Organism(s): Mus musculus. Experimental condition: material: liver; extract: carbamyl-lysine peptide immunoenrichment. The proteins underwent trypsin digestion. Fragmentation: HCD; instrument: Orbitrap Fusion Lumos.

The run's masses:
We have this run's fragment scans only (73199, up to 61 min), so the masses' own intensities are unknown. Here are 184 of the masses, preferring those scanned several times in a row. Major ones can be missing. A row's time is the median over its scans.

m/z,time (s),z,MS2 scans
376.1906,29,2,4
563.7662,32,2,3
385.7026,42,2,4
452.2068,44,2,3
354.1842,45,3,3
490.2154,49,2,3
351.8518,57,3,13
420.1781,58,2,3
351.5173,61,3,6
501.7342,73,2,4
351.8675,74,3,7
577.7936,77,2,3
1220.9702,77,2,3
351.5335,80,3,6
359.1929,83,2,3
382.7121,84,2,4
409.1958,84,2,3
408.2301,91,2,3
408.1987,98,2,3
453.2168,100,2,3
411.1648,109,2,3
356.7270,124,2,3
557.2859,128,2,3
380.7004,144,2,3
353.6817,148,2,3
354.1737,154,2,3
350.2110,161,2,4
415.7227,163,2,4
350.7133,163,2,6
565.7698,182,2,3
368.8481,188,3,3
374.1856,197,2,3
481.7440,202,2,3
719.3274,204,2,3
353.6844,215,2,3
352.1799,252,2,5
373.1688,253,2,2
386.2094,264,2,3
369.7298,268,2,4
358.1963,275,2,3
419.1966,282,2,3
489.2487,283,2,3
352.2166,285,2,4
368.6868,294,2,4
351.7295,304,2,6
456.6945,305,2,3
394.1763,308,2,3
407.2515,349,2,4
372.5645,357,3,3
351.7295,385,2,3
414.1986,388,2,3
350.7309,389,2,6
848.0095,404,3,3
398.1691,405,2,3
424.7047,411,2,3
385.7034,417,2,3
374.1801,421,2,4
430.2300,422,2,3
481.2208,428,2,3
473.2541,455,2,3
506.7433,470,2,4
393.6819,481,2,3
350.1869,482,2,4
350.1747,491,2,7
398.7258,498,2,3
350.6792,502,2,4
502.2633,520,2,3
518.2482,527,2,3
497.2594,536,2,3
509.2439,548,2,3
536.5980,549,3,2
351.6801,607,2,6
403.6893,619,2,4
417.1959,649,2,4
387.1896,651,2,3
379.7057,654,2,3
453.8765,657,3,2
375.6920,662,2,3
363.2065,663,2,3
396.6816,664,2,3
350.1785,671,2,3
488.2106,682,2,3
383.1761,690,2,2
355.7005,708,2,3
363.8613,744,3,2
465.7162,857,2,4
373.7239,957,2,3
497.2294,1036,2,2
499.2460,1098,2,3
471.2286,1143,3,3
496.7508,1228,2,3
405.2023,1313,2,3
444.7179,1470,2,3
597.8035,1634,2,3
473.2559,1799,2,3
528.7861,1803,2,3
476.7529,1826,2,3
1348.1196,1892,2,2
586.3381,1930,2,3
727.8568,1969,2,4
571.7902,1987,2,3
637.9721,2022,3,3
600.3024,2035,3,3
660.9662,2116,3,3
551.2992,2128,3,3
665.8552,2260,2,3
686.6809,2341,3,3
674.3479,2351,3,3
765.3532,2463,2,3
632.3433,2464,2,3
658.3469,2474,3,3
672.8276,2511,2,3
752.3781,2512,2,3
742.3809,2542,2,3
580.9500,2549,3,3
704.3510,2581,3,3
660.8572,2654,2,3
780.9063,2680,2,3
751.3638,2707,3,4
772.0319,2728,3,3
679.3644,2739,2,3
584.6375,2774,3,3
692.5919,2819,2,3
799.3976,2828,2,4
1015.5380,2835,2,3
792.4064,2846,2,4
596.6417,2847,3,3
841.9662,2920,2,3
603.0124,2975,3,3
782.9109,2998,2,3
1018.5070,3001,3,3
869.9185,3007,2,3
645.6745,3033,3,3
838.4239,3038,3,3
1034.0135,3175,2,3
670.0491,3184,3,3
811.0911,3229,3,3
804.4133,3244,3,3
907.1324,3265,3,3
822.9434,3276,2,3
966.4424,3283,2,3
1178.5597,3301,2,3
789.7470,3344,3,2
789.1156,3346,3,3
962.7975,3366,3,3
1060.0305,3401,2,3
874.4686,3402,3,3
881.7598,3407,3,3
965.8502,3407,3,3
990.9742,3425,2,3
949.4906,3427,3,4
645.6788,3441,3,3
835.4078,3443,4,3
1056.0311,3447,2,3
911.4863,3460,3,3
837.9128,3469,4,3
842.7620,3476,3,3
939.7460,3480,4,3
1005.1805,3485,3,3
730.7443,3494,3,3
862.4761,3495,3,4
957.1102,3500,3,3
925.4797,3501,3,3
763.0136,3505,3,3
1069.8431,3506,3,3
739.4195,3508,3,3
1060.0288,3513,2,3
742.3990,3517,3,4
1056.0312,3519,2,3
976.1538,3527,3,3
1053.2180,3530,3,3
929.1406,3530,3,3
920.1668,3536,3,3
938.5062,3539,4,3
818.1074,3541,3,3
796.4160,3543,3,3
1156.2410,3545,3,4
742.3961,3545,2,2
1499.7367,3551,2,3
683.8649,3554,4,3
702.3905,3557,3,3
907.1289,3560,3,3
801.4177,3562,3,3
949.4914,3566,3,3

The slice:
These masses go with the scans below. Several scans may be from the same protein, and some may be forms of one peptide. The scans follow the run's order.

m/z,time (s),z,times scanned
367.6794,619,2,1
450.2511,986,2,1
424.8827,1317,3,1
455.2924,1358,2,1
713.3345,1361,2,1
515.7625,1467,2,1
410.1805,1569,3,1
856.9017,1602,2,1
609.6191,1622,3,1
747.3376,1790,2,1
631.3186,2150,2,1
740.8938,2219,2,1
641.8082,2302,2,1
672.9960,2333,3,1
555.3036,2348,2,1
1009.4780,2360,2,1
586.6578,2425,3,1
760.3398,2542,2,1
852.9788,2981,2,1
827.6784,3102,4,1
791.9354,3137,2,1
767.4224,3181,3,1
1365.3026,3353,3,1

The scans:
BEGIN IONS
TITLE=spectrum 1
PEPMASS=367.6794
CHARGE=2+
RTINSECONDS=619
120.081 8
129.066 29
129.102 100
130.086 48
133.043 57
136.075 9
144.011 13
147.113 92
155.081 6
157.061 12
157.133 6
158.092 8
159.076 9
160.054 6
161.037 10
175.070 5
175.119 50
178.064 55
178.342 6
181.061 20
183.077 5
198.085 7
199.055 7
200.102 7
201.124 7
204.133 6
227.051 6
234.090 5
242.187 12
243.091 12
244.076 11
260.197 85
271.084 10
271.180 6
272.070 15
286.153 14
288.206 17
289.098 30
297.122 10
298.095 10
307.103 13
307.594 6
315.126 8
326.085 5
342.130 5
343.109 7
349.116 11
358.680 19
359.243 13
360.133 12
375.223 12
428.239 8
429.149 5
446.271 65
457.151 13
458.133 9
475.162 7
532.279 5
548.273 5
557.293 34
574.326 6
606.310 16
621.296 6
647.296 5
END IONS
Putative IDs:
* C[+57.0215]AGADLK (98%)
Marked peaks: y_1+ (147.11) | y_2+ (260.20) | y_3+ (375.22) | y_6+ (574.33) | b_3+ (289.10) | b_4+ (360.13) | b_5+ (475.16) | y_1-H2O+ (129.10) | y_1-NH3+ (130.09) | y_2-H2O+ (242.19) | y_6-NH3+ (557.29) | b_3-H2O+ (271.08) | b_5-H2O+ (457.15) | a_1+ (133.04) | p-H2O++ (358.68) | int AGA (200.10)

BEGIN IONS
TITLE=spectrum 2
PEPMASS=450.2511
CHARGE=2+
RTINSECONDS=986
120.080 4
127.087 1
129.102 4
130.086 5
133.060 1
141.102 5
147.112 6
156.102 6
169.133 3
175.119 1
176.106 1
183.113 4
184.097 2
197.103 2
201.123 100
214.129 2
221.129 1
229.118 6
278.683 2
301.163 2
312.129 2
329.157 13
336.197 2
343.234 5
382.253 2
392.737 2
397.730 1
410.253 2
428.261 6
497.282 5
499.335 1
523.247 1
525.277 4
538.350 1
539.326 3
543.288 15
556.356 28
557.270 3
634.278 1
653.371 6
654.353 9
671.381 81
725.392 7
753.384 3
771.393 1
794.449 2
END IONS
Putative IDs:
* DIDGRPVK (99%)
Marked peaks: y_1+ (147.11) | y_3+ (343.23) | y_4+ (499.34) | y_5+ (556.36) | y_5++ (278.68) | y_6+ (671.38) | y_6++ (336.20) | y_7++ (392.74) | b_2+ (229.12) | b_5+ (557.27) | b_7+ (753.38) | y_1-H2O+ (129.10) | y_1-NH3+ (130.09) | y_5-NH3+ (539.33) | y_6-H2O+ (653.37) | y_6-NH3+ (654.35) | a_2+ (201.12) | a_7+ (725.39) | int GR (214.13) | int DGR (329.16) | int GRPV (410.25)

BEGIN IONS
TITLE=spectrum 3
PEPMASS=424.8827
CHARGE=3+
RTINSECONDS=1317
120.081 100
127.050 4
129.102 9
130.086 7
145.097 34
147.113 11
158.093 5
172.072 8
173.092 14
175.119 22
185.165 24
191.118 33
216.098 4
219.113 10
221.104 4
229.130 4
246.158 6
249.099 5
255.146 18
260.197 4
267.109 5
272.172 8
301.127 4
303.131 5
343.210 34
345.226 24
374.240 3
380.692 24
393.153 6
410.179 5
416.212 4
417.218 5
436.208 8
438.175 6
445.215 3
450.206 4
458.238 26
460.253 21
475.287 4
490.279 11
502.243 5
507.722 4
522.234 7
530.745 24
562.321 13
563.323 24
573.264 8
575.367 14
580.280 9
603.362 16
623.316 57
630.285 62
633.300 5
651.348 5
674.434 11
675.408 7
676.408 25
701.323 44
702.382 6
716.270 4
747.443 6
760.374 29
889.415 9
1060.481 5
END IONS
Putative IDs: unassigned

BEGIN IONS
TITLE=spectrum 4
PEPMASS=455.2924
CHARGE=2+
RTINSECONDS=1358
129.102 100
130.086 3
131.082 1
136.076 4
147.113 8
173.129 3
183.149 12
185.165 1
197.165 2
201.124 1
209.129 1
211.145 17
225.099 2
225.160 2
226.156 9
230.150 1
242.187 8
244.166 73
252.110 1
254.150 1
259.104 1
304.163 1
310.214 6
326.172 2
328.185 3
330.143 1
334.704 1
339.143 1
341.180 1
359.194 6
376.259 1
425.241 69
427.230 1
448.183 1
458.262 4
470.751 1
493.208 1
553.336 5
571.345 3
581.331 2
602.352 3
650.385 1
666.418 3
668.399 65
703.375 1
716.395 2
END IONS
Putative IDs:
* LKPLVDPK (99%)
Marked peaks: y_1+ (147.11) | y_2+ (244.17) | y_3+ (359.19) | y_4+ (458.26) | y_5+ (571.35) | y_6+ (668.40) | y_6++ (334.70) | b_2+ (242.19) | b_6+ (666.42) | y_1-H2O+ (129.10) | y_1-NH3+ (130.09) | y_2-H2O+ (226.16) | y_3-H2O+ (341.18) | y_5-H2O+ (553.34) | y_6-H2O+ (650.39) | b_2-NH3+ (225.16) | int PL-CO (183.15) | int PL (211.15) | int PLV (310.21) | int LVD (328.19) | int PLVD (425.24)

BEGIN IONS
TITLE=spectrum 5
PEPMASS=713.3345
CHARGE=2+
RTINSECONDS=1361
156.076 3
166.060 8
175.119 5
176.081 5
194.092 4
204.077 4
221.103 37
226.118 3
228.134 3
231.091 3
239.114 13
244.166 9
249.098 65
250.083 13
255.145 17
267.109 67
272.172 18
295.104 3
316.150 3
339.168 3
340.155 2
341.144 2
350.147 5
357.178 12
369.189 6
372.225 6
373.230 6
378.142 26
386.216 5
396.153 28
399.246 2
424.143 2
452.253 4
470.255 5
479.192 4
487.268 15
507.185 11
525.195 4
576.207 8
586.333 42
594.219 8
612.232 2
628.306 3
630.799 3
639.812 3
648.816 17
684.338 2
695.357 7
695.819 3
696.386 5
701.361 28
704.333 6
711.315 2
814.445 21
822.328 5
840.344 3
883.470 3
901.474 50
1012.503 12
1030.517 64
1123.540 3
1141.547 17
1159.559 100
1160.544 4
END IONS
Putative IDs:
* EHEESLDVTNPR (99%)
Marked peaks: y_1+ (175.12) | y_2+ (272.17) | y_3+ (386.22) | y_4+ (487.27) | y_5+ (586.33) | y_6+ (701.36) | y_7+ (814.45) | y_8+ (901.47) | y_9+ (1030.52) | y_10+ (1159.56) | y_11++ (648.82) | b_2+ (267.11) | b_3+ (396.15) | b_4+ (525.20) | b_5+ (612.23) | b_7+ (840.34) | y_2-NH3+ (255.15) | y_3-NH3+ (369.19) | y_6-NH3+ (684.34) | y_8-H2O+ (883.47) | y_9-H2O+ (1012.50) | y_10-H2O+ (1141.55) | y_11-H2O++ (639.81) | b_2-H2O+ (249.10) | b_3-H2O+ (378.14) | b_4-H2O+ (507.19) | b_5-H2O+ (594.22) | b_7-H2O+ (822.33) | a_2+ (239.11) | p-H2O++ (704.33) | int SLD (316.15)

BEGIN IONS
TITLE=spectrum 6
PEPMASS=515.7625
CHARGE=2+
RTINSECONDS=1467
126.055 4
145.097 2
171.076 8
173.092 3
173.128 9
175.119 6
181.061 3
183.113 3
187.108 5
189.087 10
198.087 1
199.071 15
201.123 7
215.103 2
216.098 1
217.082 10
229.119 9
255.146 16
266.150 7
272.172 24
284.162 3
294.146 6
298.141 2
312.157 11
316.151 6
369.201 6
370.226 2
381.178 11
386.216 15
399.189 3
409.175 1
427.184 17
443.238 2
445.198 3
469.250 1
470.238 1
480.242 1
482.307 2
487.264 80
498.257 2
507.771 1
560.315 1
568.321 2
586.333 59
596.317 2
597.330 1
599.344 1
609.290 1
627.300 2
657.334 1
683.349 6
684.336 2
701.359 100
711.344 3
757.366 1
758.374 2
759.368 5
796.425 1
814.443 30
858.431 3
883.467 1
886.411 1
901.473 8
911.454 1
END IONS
Against scan 5, the neutral mass is about 395.14 Da lighter. Recurring here: scan 5's y_1+, y_2+, y_3+, y_4+, y_5+, y_6+, y_7+ and y_8+. Moved by the same mass: scan 5's b_5+ to 217.08 (b_2+ here), b_7+ to 445.20 (b_4+ here).
Putative IDs:
* ESLDVTNPR (99%)
Marked peaks: y_1+ (175.12) | y_2+ (272.17) | y_3+ (386.22) | y_4+ (487.26) | y_5+ (586.33) | y_6+ (701.36) | y_7+ (814.44) | y_8+ (901.47) | b_2+ (217.08) | b_4+ (445.20) | y_2-NH3+ (255.15) | y_4-H2O+ (469.25) | y_4-NH3+ (470.24) | y_5-H2O+ (568.32) | y_6-H2O+ (683.35) | y_6-NH3+ (684.34) | y_8-H2O+ (883.47) | b_2-H2O+ (199.07) | b_3-H2O+ (312.16) | b_4-H2O+ (427.18) | b_6-H2O+ (627.30) | a_2+ (189.09) | int SL-CO (173.13) | int SL-H2O (183.11) | int DV-CO (187.11) | int TN-H2O (198.09) | int SL (201.12) | int DV (215.10) | int TN (216.10) | int LD (229.12) | int SLD-H2O (298.14) | int SLD (316.15)

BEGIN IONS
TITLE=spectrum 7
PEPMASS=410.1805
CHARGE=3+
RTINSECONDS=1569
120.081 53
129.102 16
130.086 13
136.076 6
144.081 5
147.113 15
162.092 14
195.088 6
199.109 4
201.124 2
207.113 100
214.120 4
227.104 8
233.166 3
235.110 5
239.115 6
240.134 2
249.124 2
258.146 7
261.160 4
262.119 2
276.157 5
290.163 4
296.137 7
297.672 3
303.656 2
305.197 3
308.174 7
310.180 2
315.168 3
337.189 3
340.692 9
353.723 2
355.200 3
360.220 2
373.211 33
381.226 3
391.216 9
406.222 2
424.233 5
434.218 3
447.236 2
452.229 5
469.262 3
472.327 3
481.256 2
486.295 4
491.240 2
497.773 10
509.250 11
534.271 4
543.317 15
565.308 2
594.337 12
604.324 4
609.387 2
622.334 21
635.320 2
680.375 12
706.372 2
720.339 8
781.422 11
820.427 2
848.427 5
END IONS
Putative IDs: none found

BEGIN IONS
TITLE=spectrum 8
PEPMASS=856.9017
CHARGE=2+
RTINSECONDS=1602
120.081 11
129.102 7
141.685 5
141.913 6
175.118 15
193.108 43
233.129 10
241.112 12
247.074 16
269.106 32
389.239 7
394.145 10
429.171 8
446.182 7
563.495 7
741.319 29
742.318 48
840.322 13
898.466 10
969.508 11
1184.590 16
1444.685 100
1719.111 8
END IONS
Putative IDs:
* HMPYTNAMVHEVQR (90%)
Marked peaks: y_1+ (175.12) | y_7+ (898.47) | y_8+ (969.51) | y_10+ (1184.59) | y_12+ (1444.69) | b_2+ (269.11) | a_2+ (241.11)

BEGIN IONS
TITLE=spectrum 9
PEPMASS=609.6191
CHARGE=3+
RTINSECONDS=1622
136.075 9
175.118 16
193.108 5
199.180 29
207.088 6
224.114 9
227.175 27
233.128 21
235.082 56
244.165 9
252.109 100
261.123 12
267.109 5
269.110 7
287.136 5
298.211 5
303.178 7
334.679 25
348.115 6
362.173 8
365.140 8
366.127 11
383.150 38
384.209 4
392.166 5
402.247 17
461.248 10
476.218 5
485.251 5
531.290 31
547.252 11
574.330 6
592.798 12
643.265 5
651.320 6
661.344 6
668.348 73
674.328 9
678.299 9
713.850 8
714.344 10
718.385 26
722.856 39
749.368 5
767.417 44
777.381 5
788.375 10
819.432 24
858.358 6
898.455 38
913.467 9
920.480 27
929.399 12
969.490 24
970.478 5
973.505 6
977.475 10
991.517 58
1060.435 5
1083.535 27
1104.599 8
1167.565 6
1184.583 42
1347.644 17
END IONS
Against scan 8, this peptide measures about 114.05 Da heavier. The peaks in common include that scan's y_1+, y_7+, y_8+ and y_10+. Shifted by that mass: that scan's b_2+ to 383.15 (b_3+ here).
Putative IDs:
* NHMPYTNAMVHEVQR (99%)
Marked peaks: y_1+ (175.12) | y_2+ (303.18) | y_3+ (402.25) | y_4+ (531.29) | y_5+ (668.35) | y_5++ (334.68) | y_6+ (767.42) | y_6++ (384.21) | y_7+ (898.46) | y_8+ (969.49) | y_8++ (485.25) | y_9+ (1083.54) | y_10+ (1184.58) | y_10++ (592.80) | y_11+ (1347.64) | y_11++ (674.33) | y_12++ (722.86) | y_13++ (788.38) | b_2+ (252.11) | b_3+ (383.15) | b_5+ (643.27) | b_7+ (858.36) | b_8+ (929.40) | b_9+ (1060.44) | y_5-NH3+ (651.32) | y_10-NH3+ (1167.57) | y_12-H2O++ (713.85) | y_12-NH3++ (714.34) | b_2-NH3+ (235.08) | b_3-H2O+ (365.14) | b_3-NH3+ (366.13) | a_2+ (224.11) | int PY-CO (233.13) | int PY (261.12) | int HE (267.11) | int TNA (287.14) | int PYT (362.17) | int MPY (392.17) | int PYTN (476.22) | int PYTNA (547.25) | imm(Y) (136.08)

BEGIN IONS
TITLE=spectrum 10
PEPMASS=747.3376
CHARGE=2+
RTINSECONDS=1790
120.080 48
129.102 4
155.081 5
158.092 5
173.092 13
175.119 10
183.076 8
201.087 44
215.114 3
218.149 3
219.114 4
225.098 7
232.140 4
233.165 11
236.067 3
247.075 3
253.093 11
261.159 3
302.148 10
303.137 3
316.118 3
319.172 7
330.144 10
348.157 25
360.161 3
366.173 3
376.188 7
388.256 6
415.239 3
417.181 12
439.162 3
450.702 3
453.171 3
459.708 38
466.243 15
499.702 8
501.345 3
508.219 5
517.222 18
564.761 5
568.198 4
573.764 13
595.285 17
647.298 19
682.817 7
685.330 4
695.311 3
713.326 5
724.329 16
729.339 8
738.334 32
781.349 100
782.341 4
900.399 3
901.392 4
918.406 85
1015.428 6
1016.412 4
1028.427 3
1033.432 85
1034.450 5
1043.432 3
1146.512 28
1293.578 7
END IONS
Putative IDs:
* EAFIDHGEEFSGR (99%)
Marked peaks: y_1+ (175.12) | y_2+ (232.14) | y_3+ (319.17) | y_4+ (466.24) | y_5+ (595.29) | y_6+ (724.33) | y_7+ (781.35) | y_8+ (918.41) | y_8++ (459.71) | y_9+ (1033.43) | y_9++ (517.22) | y_10+ (1146.51) | y_10++ (573.76) | y_11+ (1293.58) | y_11++ (647.30) | y_12++ (682.82) | b_2+ (201.09) | b_3+ (348.16) | b_6+ (713.33) | b_9+ (1028.43) | y_1-NH3+ (158.09) | y_2-NH3+ (215.11) | y_3-NH3+ (302.15) | y_8-H2O+ (900.40) | y_8-NH3+ (901.39) | y_8-H2O++ (450.70) | y_9-H2O+ (1015.43) | y_9-NH3+ (1016.41) | y_9-H2O++ (508.22) | y_10-H2O++ (564.76) | b_2-H2O+ (183.08) | b_3-H2O+ (330.14) | b_6-H2O+ (695.31) | a_2+ (173.09) | a_6+ (685.33) | p-H2O++ (738.33) | int AF (219.11) | int DH-CO (225.10) | int FI-CO (233.17) | int DH (253.09) | int FI (261.16) | int FID (376.19) | int HGEE (453.17) | imm(F) (120.08)

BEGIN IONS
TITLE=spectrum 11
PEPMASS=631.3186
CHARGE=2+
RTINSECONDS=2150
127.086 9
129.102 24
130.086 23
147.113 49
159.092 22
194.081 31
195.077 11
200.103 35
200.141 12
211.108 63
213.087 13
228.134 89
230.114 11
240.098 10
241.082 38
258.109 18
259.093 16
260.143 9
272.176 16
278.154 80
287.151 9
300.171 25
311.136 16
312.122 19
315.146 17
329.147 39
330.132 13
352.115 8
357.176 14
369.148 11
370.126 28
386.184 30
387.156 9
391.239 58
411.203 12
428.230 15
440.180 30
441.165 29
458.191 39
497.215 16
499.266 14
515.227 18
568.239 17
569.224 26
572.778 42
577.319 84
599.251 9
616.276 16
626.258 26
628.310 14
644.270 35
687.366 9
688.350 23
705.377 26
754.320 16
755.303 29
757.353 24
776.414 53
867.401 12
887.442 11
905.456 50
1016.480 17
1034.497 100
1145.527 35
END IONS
Putative IDs:
* VQEEAQWLMK (99%)
Marked peaks: y_1+ (147.11) | y_2+ (278.15) | y_3+ (391.24) | y_4+ (577.32) | y_5+ (705.38) | y_6+ (776.41) | y_7+ (905.46) | y_8+ (1034.50) | b_2+ (228.13) | b_3+ (357.18) | y_1-H2O+ (129.10) | y_1-NH3+ (130.09) | y_2-H2O+ (260.14) | y_5-NH3+ (688.35) | y_7-H2O+ (887.44) | y_8-H2O+ (1016.48) | y_9-NH3+ (1145.53) | y_9-H2O++ (572.78) | b_2-NH3+ (211.11) | a_2+ (200.14) | int AQ (200.10) | int QE-CO (230.11) | int QE-H2O (240.10) | int EE-H2O (241.08) | int QE (258.11) | int EE (259.09) | int WL-CO (272.18) | int QW-CO (287.15) | int WL (300.17) | int EAQ-H2O (311.14) | int EEA-H2O (312.12) | int QW (315.15) | int EAQ (329.15) | int EEA (330.13) | int AQW (386.18) | int QWL (428.23) | int QEEA (458.19) | int AQWL (499.27) | int EAQW (515.23) | imm(W) (159.09)

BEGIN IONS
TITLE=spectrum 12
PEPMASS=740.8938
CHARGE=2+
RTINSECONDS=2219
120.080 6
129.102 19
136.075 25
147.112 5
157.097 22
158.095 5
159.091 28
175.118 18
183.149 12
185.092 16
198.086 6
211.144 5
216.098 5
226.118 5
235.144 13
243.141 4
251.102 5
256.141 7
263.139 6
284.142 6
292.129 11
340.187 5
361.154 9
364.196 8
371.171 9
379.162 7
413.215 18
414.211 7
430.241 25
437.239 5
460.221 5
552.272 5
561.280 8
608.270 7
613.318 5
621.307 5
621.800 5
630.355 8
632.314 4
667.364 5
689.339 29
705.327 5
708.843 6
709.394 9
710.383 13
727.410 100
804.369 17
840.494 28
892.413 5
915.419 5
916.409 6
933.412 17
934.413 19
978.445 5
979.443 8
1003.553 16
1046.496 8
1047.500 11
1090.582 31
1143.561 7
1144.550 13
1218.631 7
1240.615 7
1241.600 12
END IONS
Putative IDs:
* VYQSYLPPGTSLR (99%)
Marked peaks: y_1+ (175.12) | y_6+ (630.36) | y_7+ (727.41) | y_8+ (840.49) | y_9+ (1003.55) | y_10+ (1090.58) | y_11+ (1218.63) | b_2+ (263.14) | y_1-NH3+ (158.10) | y_6-NH3+ (613.32) | y_7-H2O+ (709.39) | y_7-NH3+ (710.38) | b_4-H2O+ (460.22) | a_2+ (235.14) | int YQS (379.16) | imm(Y) (136.08)
Looks chimeric with: SPWSNKYDPPLEDGAMPSAR (3+, m/z 740.01): b_2+ (185.09) | b_3+ (371.17) | y_4+ (430.24) | y_5+ (561.28) | y_6+ (632.31) | y_7+ (689.34) | y_8+ (804.37) | y_9+ (933.41) | y_10+ (1046.50)

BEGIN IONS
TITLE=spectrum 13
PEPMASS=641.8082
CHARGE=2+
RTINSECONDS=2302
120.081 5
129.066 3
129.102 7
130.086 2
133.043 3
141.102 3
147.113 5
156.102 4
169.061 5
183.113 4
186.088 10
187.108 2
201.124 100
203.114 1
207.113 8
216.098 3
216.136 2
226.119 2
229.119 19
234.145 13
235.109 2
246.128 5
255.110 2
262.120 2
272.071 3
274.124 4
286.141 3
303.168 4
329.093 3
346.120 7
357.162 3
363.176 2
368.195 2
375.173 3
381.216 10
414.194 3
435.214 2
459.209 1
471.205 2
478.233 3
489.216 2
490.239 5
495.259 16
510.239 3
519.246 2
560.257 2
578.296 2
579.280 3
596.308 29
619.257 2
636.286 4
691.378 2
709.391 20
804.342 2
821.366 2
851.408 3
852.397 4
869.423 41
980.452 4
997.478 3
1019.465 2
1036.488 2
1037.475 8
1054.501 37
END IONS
Putative IDs:
* DIGQC[+57.0215]LTNFSK (99%)
Marked peaks: y_1+ (147.11) | y_2+ (234.15) | y_3+ (381.22) | y_4+ (495.26) | y_5+ (596.31) | y_6+ (709.39) | y_7+ (869.42) | y_7++ (435.21) | y_8+ (997.48) | y_9+ (1054.50) | b_2+ (229.12) | b_3+ (286.14) | b_4+ (414.19) | y_1-H2O+ (129.10) | y_1-NH3+ (130.09) | y_2-H2O+ (216.14) | y_4-NH3+ (478.23) | y_5-H2O+ (578.30) | y_5-NH3+ (579.28) | y_6-H2O+ (691.38) | y_7-H2O+ (851.41) | y_7-NH3+ (852.40) | y_8-NH3+ (980.45) | y_8-H2O++ (490.24) | y_9-H2O+ (1036.49) | y_9-NH3+ (1037.48) | y_9-NH3++ (519.25) | a_2+ (201.12) | int GQ (186.09) | int FS-CO (207.11) | int TN (216.10) | int FS (235.11) | int C[+57.0215]L-CO (246.13) | int NF (262.12) | int C[+57.0215]L (274.12) | int GQC[+57.0215] (346.12) | int C[+57.0215]LT-H2O (357.16) | int C[+57.0215]LT (375.17) | int C[+57.0215]LTN (489.22) | imm(F) (120.08) | imm(C(cam)) (133.04)

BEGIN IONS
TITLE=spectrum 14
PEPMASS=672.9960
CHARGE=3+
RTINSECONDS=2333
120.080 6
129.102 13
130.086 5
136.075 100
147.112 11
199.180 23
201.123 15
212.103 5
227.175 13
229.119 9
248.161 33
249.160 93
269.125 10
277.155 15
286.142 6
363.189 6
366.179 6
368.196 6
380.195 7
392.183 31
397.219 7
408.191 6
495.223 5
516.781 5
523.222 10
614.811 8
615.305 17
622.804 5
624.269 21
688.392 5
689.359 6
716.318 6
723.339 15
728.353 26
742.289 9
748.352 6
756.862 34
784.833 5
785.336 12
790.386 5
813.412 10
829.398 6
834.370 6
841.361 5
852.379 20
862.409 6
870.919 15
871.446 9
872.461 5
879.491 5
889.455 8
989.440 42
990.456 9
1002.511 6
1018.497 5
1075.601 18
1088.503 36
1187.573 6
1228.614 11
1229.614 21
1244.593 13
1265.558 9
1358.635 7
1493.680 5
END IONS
Putative IDs:
* YIDLGPNGVVHEVTC[+57.0215]DTK (99%)
Marked peaks: y_1+ (147.11) | y_2+ (248.16) | y_3+ (363.19) | y_4+ (523.22) | y_5+ (624.27) | y_6+ (723.34) | y_7+ (852.38) | y_8+ (989.44) | y_8++ (495.22) | y_9+ (1088.50) | y_10+ (1187.57) | y_11+ (1244.59) | y_11++ (622.80) | y_12+ (1358.64) | y_13++ (728.35) | y_14++ (756.86) | y_15++ (813.41) | y_16++ (870.92) | b_2+ (277.16) | b_3+ (392.18) | y_1-H2O+ (129.10) | y_1-NH3+ (130.09) | y_7-H2O+ (834.37) | y_14-NH3++ (748.35) | y_16-NH3++ (862.41) | a_2+ (249.16) | int VT (201.12) | int PN (212.10) | int ID (229.12) | int GPN (269.13) | int DLG (286.14) | int VHE (366.18) | int PNGV (368.20) | imm(Y) (136.08)

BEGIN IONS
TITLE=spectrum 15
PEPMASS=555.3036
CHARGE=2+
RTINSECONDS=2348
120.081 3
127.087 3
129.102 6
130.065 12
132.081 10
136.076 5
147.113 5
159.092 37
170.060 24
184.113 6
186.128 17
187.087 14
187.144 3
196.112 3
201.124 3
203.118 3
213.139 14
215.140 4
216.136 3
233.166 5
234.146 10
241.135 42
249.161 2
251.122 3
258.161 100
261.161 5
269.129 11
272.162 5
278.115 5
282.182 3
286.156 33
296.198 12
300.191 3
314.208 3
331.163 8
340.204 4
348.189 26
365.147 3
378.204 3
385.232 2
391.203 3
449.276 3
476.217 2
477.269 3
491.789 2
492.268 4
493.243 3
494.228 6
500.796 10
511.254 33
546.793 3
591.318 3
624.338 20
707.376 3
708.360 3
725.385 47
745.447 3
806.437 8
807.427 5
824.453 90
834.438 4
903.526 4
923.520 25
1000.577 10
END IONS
Putative IDs:
* WVVTLYNSK (99%)
Marked peaks: y_1+ (147.11) | y_2+ (234.15) | y_3+ (348.19) | y_4+ (511.25) | y_5+ (624.34) | y_6+ (725.39) | y_7+ (824.45) | y_8+ (923.52) | b_2+ (286.16) | y_1-H2O+ (129.10) | y_2-H2O+ (216.14) | y_3-NH3+ (331.16) | y_4-H2O+ (493.24) | y_4-NH3+ (494.23) | y_6-H2O+ (707.38) | y_6-NH3+ (708.36) | y_7-H2O+ (806.44) | y_7-NH3+ (807.43) | a_2+ (258.16) | p-NH3++ (546.79) | int TL-CO (187.14) | int VT (201.12) | int TL (215.14) | int YN (278.12) | int VVT-H2O (282.18) | int VTL-H2O (296.20) | int VVT (300.19) | int VTL (314.21) | int YNS (365.15) | int TLY (378.20) | int VTLY (477.27) | imm(Y) (136.08) | imm(W) (159.09)

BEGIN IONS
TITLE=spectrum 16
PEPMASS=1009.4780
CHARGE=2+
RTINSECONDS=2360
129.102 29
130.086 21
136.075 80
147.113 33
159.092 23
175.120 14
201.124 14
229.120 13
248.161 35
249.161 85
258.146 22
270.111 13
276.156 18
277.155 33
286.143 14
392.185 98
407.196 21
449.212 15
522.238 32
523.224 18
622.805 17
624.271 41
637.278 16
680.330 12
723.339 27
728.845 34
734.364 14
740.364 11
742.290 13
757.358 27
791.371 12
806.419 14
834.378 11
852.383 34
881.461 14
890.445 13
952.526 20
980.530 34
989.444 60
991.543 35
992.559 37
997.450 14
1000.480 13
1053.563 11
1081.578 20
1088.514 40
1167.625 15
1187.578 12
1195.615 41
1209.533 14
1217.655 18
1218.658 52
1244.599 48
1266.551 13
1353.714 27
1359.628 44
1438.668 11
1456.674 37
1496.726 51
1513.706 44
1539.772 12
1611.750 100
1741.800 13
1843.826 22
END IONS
Relative to scan 14, this peptide measures about 0.98 Da heavier. Shared peaks include scan 14's y_5+, y_6+, y_7+, y_8+, y_9+, y_10+, y_11+ and y_11++. Shifted by that mass, divided by the ion's charge: scan 14's y_12+ to 1359.63, y_13++ to 728.85, y_14++ to 757.36.
Putative IDs:
* YIDLGPN[+0.9840]GVVHEVTC[+57.0215]DTK (99%)
Marked peaks: y_1+ (147.11) | y_2+ (248.16) | y_4+ (523.22) | y_5+ (624.27) | y_6+ (723.34) | y_7+ (852.38) | y_8+ (989.44) | y_9+ (1088.51) | y_10+ (1187.58) | y_11+ (1244.60) | y_11++ (622.81) | y_12+ (1359.63) | y_13+ (1456.67) | y_13++ (728.85) | y_14+ (1513.71) | y_14++ (757.36) | y_16+ (1741.80) | b_2+ (277.16) | b_3+ (392.19) | y_1-H2O+ (129.10) | y_1-NH3+ (130.09) | y_7-H2O+ (834.38) | y_13-H2O+ (1438.67) | a_2+ (249.16) | p-H2O++ (1000.48) | int VT (201.12) | int ID (229.12) | int GPN[+0.9840] (270.11) | int DLG (286.14) | imm(Y) (136.08)

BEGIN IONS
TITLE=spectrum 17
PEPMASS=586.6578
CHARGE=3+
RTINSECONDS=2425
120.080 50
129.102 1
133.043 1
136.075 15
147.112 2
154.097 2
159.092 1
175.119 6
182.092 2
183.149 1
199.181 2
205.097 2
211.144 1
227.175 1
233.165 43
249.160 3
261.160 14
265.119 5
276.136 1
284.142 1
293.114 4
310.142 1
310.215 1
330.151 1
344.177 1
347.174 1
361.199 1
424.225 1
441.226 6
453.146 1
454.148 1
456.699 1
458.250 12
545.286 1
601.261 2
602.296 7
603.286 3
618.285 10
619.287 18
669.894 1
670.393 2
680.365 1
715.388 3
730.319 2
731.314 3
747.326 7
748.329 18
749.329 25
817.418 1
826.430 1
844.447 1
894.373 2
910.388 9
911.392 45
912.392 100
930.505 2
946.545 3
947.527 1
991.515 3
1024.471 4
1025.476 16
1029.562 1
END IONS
Putative IDs:
* FGSQPIVVLHGYEAIK (85%)
Marked peaks: y_1+ (147.11) | y_6+ (680.37) | y_7+ (817.42) | y_8+ (930.51) | y_9+ (1029.56) | y_12++ (669.89) | b_2+ (205.10) | y_1-H2O+ (129.10) | imm(F) (120.08) | imm(Y) (136.08) | y_12++ 13C (670.39)

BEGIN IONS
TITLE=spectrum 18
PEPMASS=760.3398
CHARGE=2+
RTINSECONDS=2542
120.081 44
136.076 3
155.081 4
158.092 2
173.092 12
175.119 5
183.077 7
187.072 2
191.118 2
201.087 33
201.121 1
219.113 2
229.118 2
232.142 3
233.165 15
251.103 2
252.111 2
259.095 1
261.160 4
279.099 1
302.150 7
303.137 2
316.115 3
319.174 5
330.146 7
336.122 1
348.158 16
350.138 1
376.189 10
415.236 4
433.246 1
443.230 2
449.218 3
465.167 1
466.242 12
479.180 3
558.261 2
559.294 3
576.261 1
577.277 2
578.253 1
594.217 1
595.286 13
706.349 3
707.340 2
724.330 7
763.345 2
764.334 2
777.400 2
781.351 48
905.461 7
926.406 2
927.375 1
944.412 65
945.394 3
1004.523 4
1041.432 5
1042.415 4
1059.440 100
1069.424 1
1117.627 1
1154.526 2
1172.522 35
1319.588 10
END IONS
Putative IDs:
* EAFIDYGEEFSGR (99%)
Marked peaks: y_1+ (175.12) | y_2+ (232.14) | y_3+ (319.17) | y_4+ (466.24) | y_5+ (595.29) | y_6+ (724.33) | y_7+ (781.35) | y_8+ (944.41) | y_9+ (1059.44) | y_10+ (1172.52) | y_11+ (1319.59) | b_2+ (201.09) | b_3+ (348.16) | b_5+ (576.26) | y_1-NH3+ (158.09) | y_3-NH3+ (302.15) | y_4-NH3+ (449.22) | y_5-H2O+ (577.28) | y_5-NH3+ (578.25) | y_7-H2O+ (763.35) | y_8-H2O+ (926.41) | y_8-NH3+ (927.38) | y_9-H2O+ (1041.43) | y_9-NH3+ (1042.42) | y_10-H2O+ (1154.53) | b_2-H2O+ (183.08) | b_3-H2O+ (330.15) | b_4-H2O+ (443.23) | b_5-H2O+ (558.26) | a_2+ (173.09) | int GE (187.07) | int AF-CO (191.12) | int AF (219.11) | int ID (229.12) | int FI-CO (233.17) | int DY-CO (251.10) | int EE (259.10) | int FI (261.16) | int DY (279.10) | int GEE (316.12) | int DYG (336.12) | int YGE (350.14) | int FID (376.19) | int YGEE (479.18) | imm(F) (120.08) | imm(Y) (136.08)

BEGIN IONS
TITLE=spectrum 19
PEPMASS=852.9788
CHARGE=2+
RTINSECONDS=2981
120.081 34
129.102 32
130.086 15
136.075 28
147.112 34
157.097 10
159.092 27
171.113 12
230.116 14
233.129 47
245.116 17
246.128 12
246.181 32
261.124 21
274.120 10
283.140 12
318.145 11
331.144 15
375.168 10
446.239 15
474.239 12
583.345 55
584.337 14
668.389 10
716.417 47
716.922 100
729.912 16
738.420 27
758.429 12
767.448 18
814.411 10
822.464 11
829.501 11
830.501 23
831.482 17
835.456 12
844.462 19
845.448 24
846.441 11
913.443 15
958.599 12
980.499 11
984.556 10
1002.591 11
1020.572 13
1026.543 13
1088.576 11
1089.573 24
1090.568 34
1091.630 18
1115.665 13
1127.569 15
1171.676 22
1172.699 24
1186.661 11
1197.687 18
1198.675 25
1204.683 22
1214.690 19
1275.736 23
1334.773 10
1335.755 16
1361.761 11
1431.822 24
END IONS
Putative IDs:
* C[+57.0215]LGVALAK[+57.0215]ELIFTGR (75%)
Marked peaks: y_7+ (835.46) | y_8+ (1020.57) | y_9+ (1091.63) | y_10+ (1204.68) | y_11+ (1275.74) | y_13+ (1431.82) | y_13++ (716.42) | b_2+ (274.12) | b_3+ (331.14) | y_8-H2O+ (1002.59) | a_2+ (246.13) | p-NH3++ (844.46) | imm(F) (120.08)

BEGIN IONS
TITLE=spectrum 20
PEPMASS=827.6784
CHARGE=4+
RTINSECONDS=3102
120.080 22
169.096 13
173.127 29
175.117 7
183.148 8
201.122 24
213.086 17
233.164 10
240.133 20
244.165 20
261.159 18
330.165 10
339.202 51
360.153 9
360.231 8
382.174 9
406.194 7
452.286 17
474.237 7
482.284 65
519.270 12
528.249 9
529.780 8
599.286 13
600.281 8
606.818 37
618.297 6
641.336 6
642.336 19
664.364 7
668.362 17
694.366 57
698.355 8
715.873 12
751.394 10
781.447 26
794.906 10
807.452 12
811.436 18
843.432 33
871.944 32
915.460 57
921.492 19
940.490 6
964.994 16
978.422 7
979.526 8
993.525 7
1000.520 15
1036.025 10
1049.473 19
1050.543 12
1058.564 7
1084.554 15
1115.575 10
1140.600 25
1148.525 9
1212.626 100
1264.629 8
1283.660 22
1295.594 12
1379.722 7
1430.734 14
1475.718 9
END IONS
Putative IDs:
* SLEPLQLPDFPAAVSGPSAFAPGHNIPDHGLR (99%)
Marked peaks: y_1+ (175.12) | y_4+ (482.28) | y_6+ (694.37) | y_7+ (807.45) | y_8+ (921.49) | y_9+ (1058.56) | y_9++ (529.78) | y_10+ (1115.58) | y_11+ (1212.63) | y_11++ (606.82) | y_12+ (1283.66) | y_12++ (642.34) | y_13+ (1430.73) | y_13++ (715.87) | y_14++ (751.39) | y_15++ (794.91) | y_16++ (843.43) | y_17++ (871.94) | y_18++ (915.46) | y_19++ (964.99) | y_20++ (1000.52) | y_21++ (1036.03) | y_22++ (1084.55) | b_2+ (201.12) | b_3+ (330.17) | b_6+ (668.36) | b_7+ (781.45) | b_9+ (993.53) | b_10+ (1140.60) | b_13+ (1379.72) | a_2+ (173.13) | int PA (169.10) | int PD (213.09) | int PAA (240.13) | int PLQ (339.20) | int PLQL (452.29) | int PSAFA (474.24) | int PGHNI (519.27) | int PDFPA (528.25) | int PDFPAA (599.29) | int PLQLPD (664.36) | imm(F) (120.08)

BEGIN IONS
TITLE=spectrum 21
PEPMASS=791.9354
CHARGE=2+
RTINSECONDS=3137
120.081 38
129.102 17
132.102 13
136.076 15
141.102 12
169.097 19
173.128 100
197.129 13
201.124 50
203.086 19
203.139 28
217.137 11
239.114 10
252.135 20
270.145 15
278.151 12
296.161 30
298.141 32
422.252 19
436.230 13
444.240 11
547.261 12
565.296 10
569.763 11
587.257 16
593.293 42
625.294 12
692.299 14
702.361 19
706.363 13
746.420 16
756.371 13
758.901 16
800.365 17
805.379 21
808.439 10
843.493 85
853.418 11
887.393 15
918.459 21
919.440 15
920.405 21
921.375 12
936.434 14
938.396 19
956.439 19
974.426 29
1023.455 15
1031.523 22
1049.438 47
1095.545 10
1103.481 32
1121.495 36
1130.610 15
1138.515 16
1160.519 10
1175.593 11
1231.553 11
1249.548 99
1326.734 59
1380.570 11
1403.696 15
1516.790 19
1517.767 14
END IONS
Putative IDs:
* QQPVVILLGWGGC[+57.0215]R (90%)
Marked peaks: y_6+ (692.30) | y_7+ (805.38) | y_8+ (918.46) | y_10+ (1130.61) | y_12+ (1326.73) | b_2-H2O+ (239.11)

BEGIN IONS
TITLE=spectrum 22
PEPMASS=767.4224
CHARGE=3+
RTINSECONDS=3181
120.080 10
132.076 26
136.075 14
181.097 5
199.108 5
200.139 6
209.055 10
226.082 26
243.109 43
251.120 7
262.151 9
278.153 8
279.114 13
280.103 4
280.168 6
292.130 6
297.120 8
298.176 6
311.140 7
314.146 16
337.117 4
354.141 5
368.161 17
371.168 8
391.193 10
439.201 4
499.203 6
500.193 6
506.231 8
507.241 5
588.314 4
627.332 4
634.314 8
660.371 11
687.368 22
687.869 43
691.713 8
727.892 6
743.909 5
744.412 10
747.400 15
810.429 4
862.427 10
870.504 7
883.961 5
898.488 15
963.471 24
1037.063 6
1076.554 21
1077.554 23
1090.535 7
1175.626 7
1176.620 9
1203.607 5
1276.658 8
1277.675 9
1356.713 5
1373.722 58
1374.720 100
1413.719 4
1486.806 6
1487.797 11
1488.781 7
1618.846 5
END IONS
Putative IDs:
* NLPPGPTPLPIIGNYHLIDMK (90%)
Marked peaks: y_2+ (278.15) | y_9+ (1090.54) | y_19++ (1037.06) | y_19+++ (691.71) | a_2+ (200.14) | imm(Y) (136.08)
Looks chimeric with: NQAGYFMLPTVITDIKDESR (3+, m/z 766.72): b_2+ (243.11) | y_2+ (262.15) | b_3+ (314.15) | b_4+ (371.17) | y_3+ (391.19) | y_5+ (634.31) | y_6+ (747.40) | y_7+ (862.43) | y_8+ (963.47) | y_9+ (1076.55) | y_10+ (1175.63) | y_12+ (1373.72) | y_13+ (1486.81)

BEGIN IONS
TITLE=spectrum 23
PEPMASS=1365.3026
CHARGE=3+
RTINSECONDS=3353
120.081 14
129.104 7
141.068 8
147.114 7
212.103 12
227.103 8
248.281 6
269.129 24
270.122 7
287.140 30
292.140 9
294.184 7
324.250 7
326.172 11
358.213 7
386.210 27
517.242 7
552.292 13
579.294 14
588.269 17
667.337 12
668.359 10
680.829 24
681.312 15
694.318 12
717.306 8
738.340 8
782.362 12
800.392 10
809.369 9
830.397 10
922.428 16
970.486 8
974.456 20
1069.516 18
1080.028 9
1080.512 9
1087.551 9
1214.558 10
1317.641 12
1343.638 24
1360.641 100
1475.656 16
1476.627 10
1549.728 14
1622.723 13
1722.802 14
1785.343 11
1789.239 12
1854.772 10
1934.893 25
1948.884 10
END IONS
Putative IDs:
* GTQVMTSLTSVLHDSTEFPNPEVFDPGHFLDDNGNFK as its M+1 isotope (70%)
* GTQVMTSLTSVLHDSTEFPN[+0.9840]PEVFDPGHFLDDNGNFK (20%)
The extra dalton could be deamidation or an isotope peak.
Marked peaks under the best match: y_1+ (147.11) | y_2+ (294.18) | y_5+ (579.29) | y_6+ (694.32) | y_8+ (922.43) | y_9+ (1069.52) | y_12+ (1360.64) | y_12++ (680.83) | y_13+ (1475.66) | y_13++ (738.34) | y_14+ (1622.72) | y_17++ (974.46) | b_3+ (287.14) | b_4+ (386.21) | b_5+ (517.24) | b_18+ (1934.89) | y_1-H2O+ (129.10) | y_12-NH3+ (1343.64) | b_2-H2O+ (141.07) | b_3-H2O+ (269.13) | b_8-H2O+ (800.39) | b_11-H2O+ (1087.55) | a_4+ (358.21) | int PN (212.10) | int PE (227.10) | int PEV (326.17) | int PEVFD (588.27) | imm(F) (120.08)

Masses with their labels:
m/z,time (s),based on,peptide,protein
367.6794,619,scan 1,C[+57.0215]AGADLK,Echdc2 (or a close relative)
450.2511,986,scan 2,DIDGRPVK,Dhrs1
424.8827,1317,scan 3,not assigned,-
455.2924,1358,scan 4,LKPLVDPK,Cyp2c40
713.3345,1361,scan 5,EHEESLDVTNPR,Cyp2c40
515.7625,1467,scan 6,ESLDVTNPR,Cyp2c40 (or a close relative)
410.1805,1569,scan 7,not assigned,-
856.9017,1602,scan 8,HMPYTNAMVHEVQR,Cyp2c40
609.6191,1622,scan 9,NHMPYTNAMVHEVQR,Cyp2c40
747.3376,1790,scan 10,EAFIDHGEEFSGR,a variant or close relative of Cyp2c40
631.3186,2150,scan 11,VQEEAQWLMK,Cyp2c40
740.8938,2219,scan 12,VYQSYLPPGTSLR,Mavs
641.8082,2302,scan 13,DIGQC[+57.0215]LTNFSK,Cyp2c40
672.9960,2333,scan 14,YIDLGPNGVVHEVTC[+57.0215]DTK,Cyp2c40
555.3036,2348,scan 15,WVVTLYNSK,Dhrs1
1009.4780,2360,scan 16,YIDLGPN[+0.9840]GVVHEVTC[+57.0215]DTK,Cyp2c40
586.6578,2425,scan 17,FGSQPIVVLHGYEAIK,Cyp2c40
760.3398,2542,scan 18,EAFIDYGEEFSGR,a variant or close relative of Cyp2c40
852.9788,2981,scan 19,C[+57.0215]LGVALAK[+57.0215]ELIFTGR (uncertain),"Echdc2, if the peptide is right"
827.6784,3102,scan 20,SLEPLQLPDFPAAVSGPSAFAPGHNIPDHGLR,Mavs
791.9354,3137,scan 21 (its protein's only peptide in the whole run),QQPVVILLGWGGC[+57.0215]R,Tmem53 (rests on one peptide)
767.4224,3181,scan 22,NLPPGPTPLPIIGNYHLIDMK,Cyp2c40
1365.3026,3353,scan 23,GTQVMTSLTSVLHDSTEFPNPEVFDPGHFLDDNGNFK as its M+1 isotope (uncertain),Cyp2c40

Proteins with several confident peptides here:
- Scans 2 and 15: 2 peptides of Dehydrogenase/reductase SDR family member 1 (Dhrs1, Q99L04). These scans cover residues 266-273 and 304-312 of its 313 residues.
- Scans 4, 5, 6, 8, 9, 10, 11, 13, 14, 16, 17, 18, 22 and 23: 13 peptides of Cytochrome P450 2C40 (Cyp2c40, P56657) or of its close relatives.
- Scans 12 and 20: 2 peptides of Mitochondrial antiviral-signaling protein (Mavs, Q8VCF0). These scans cover residues 91-135 of its 503 residues.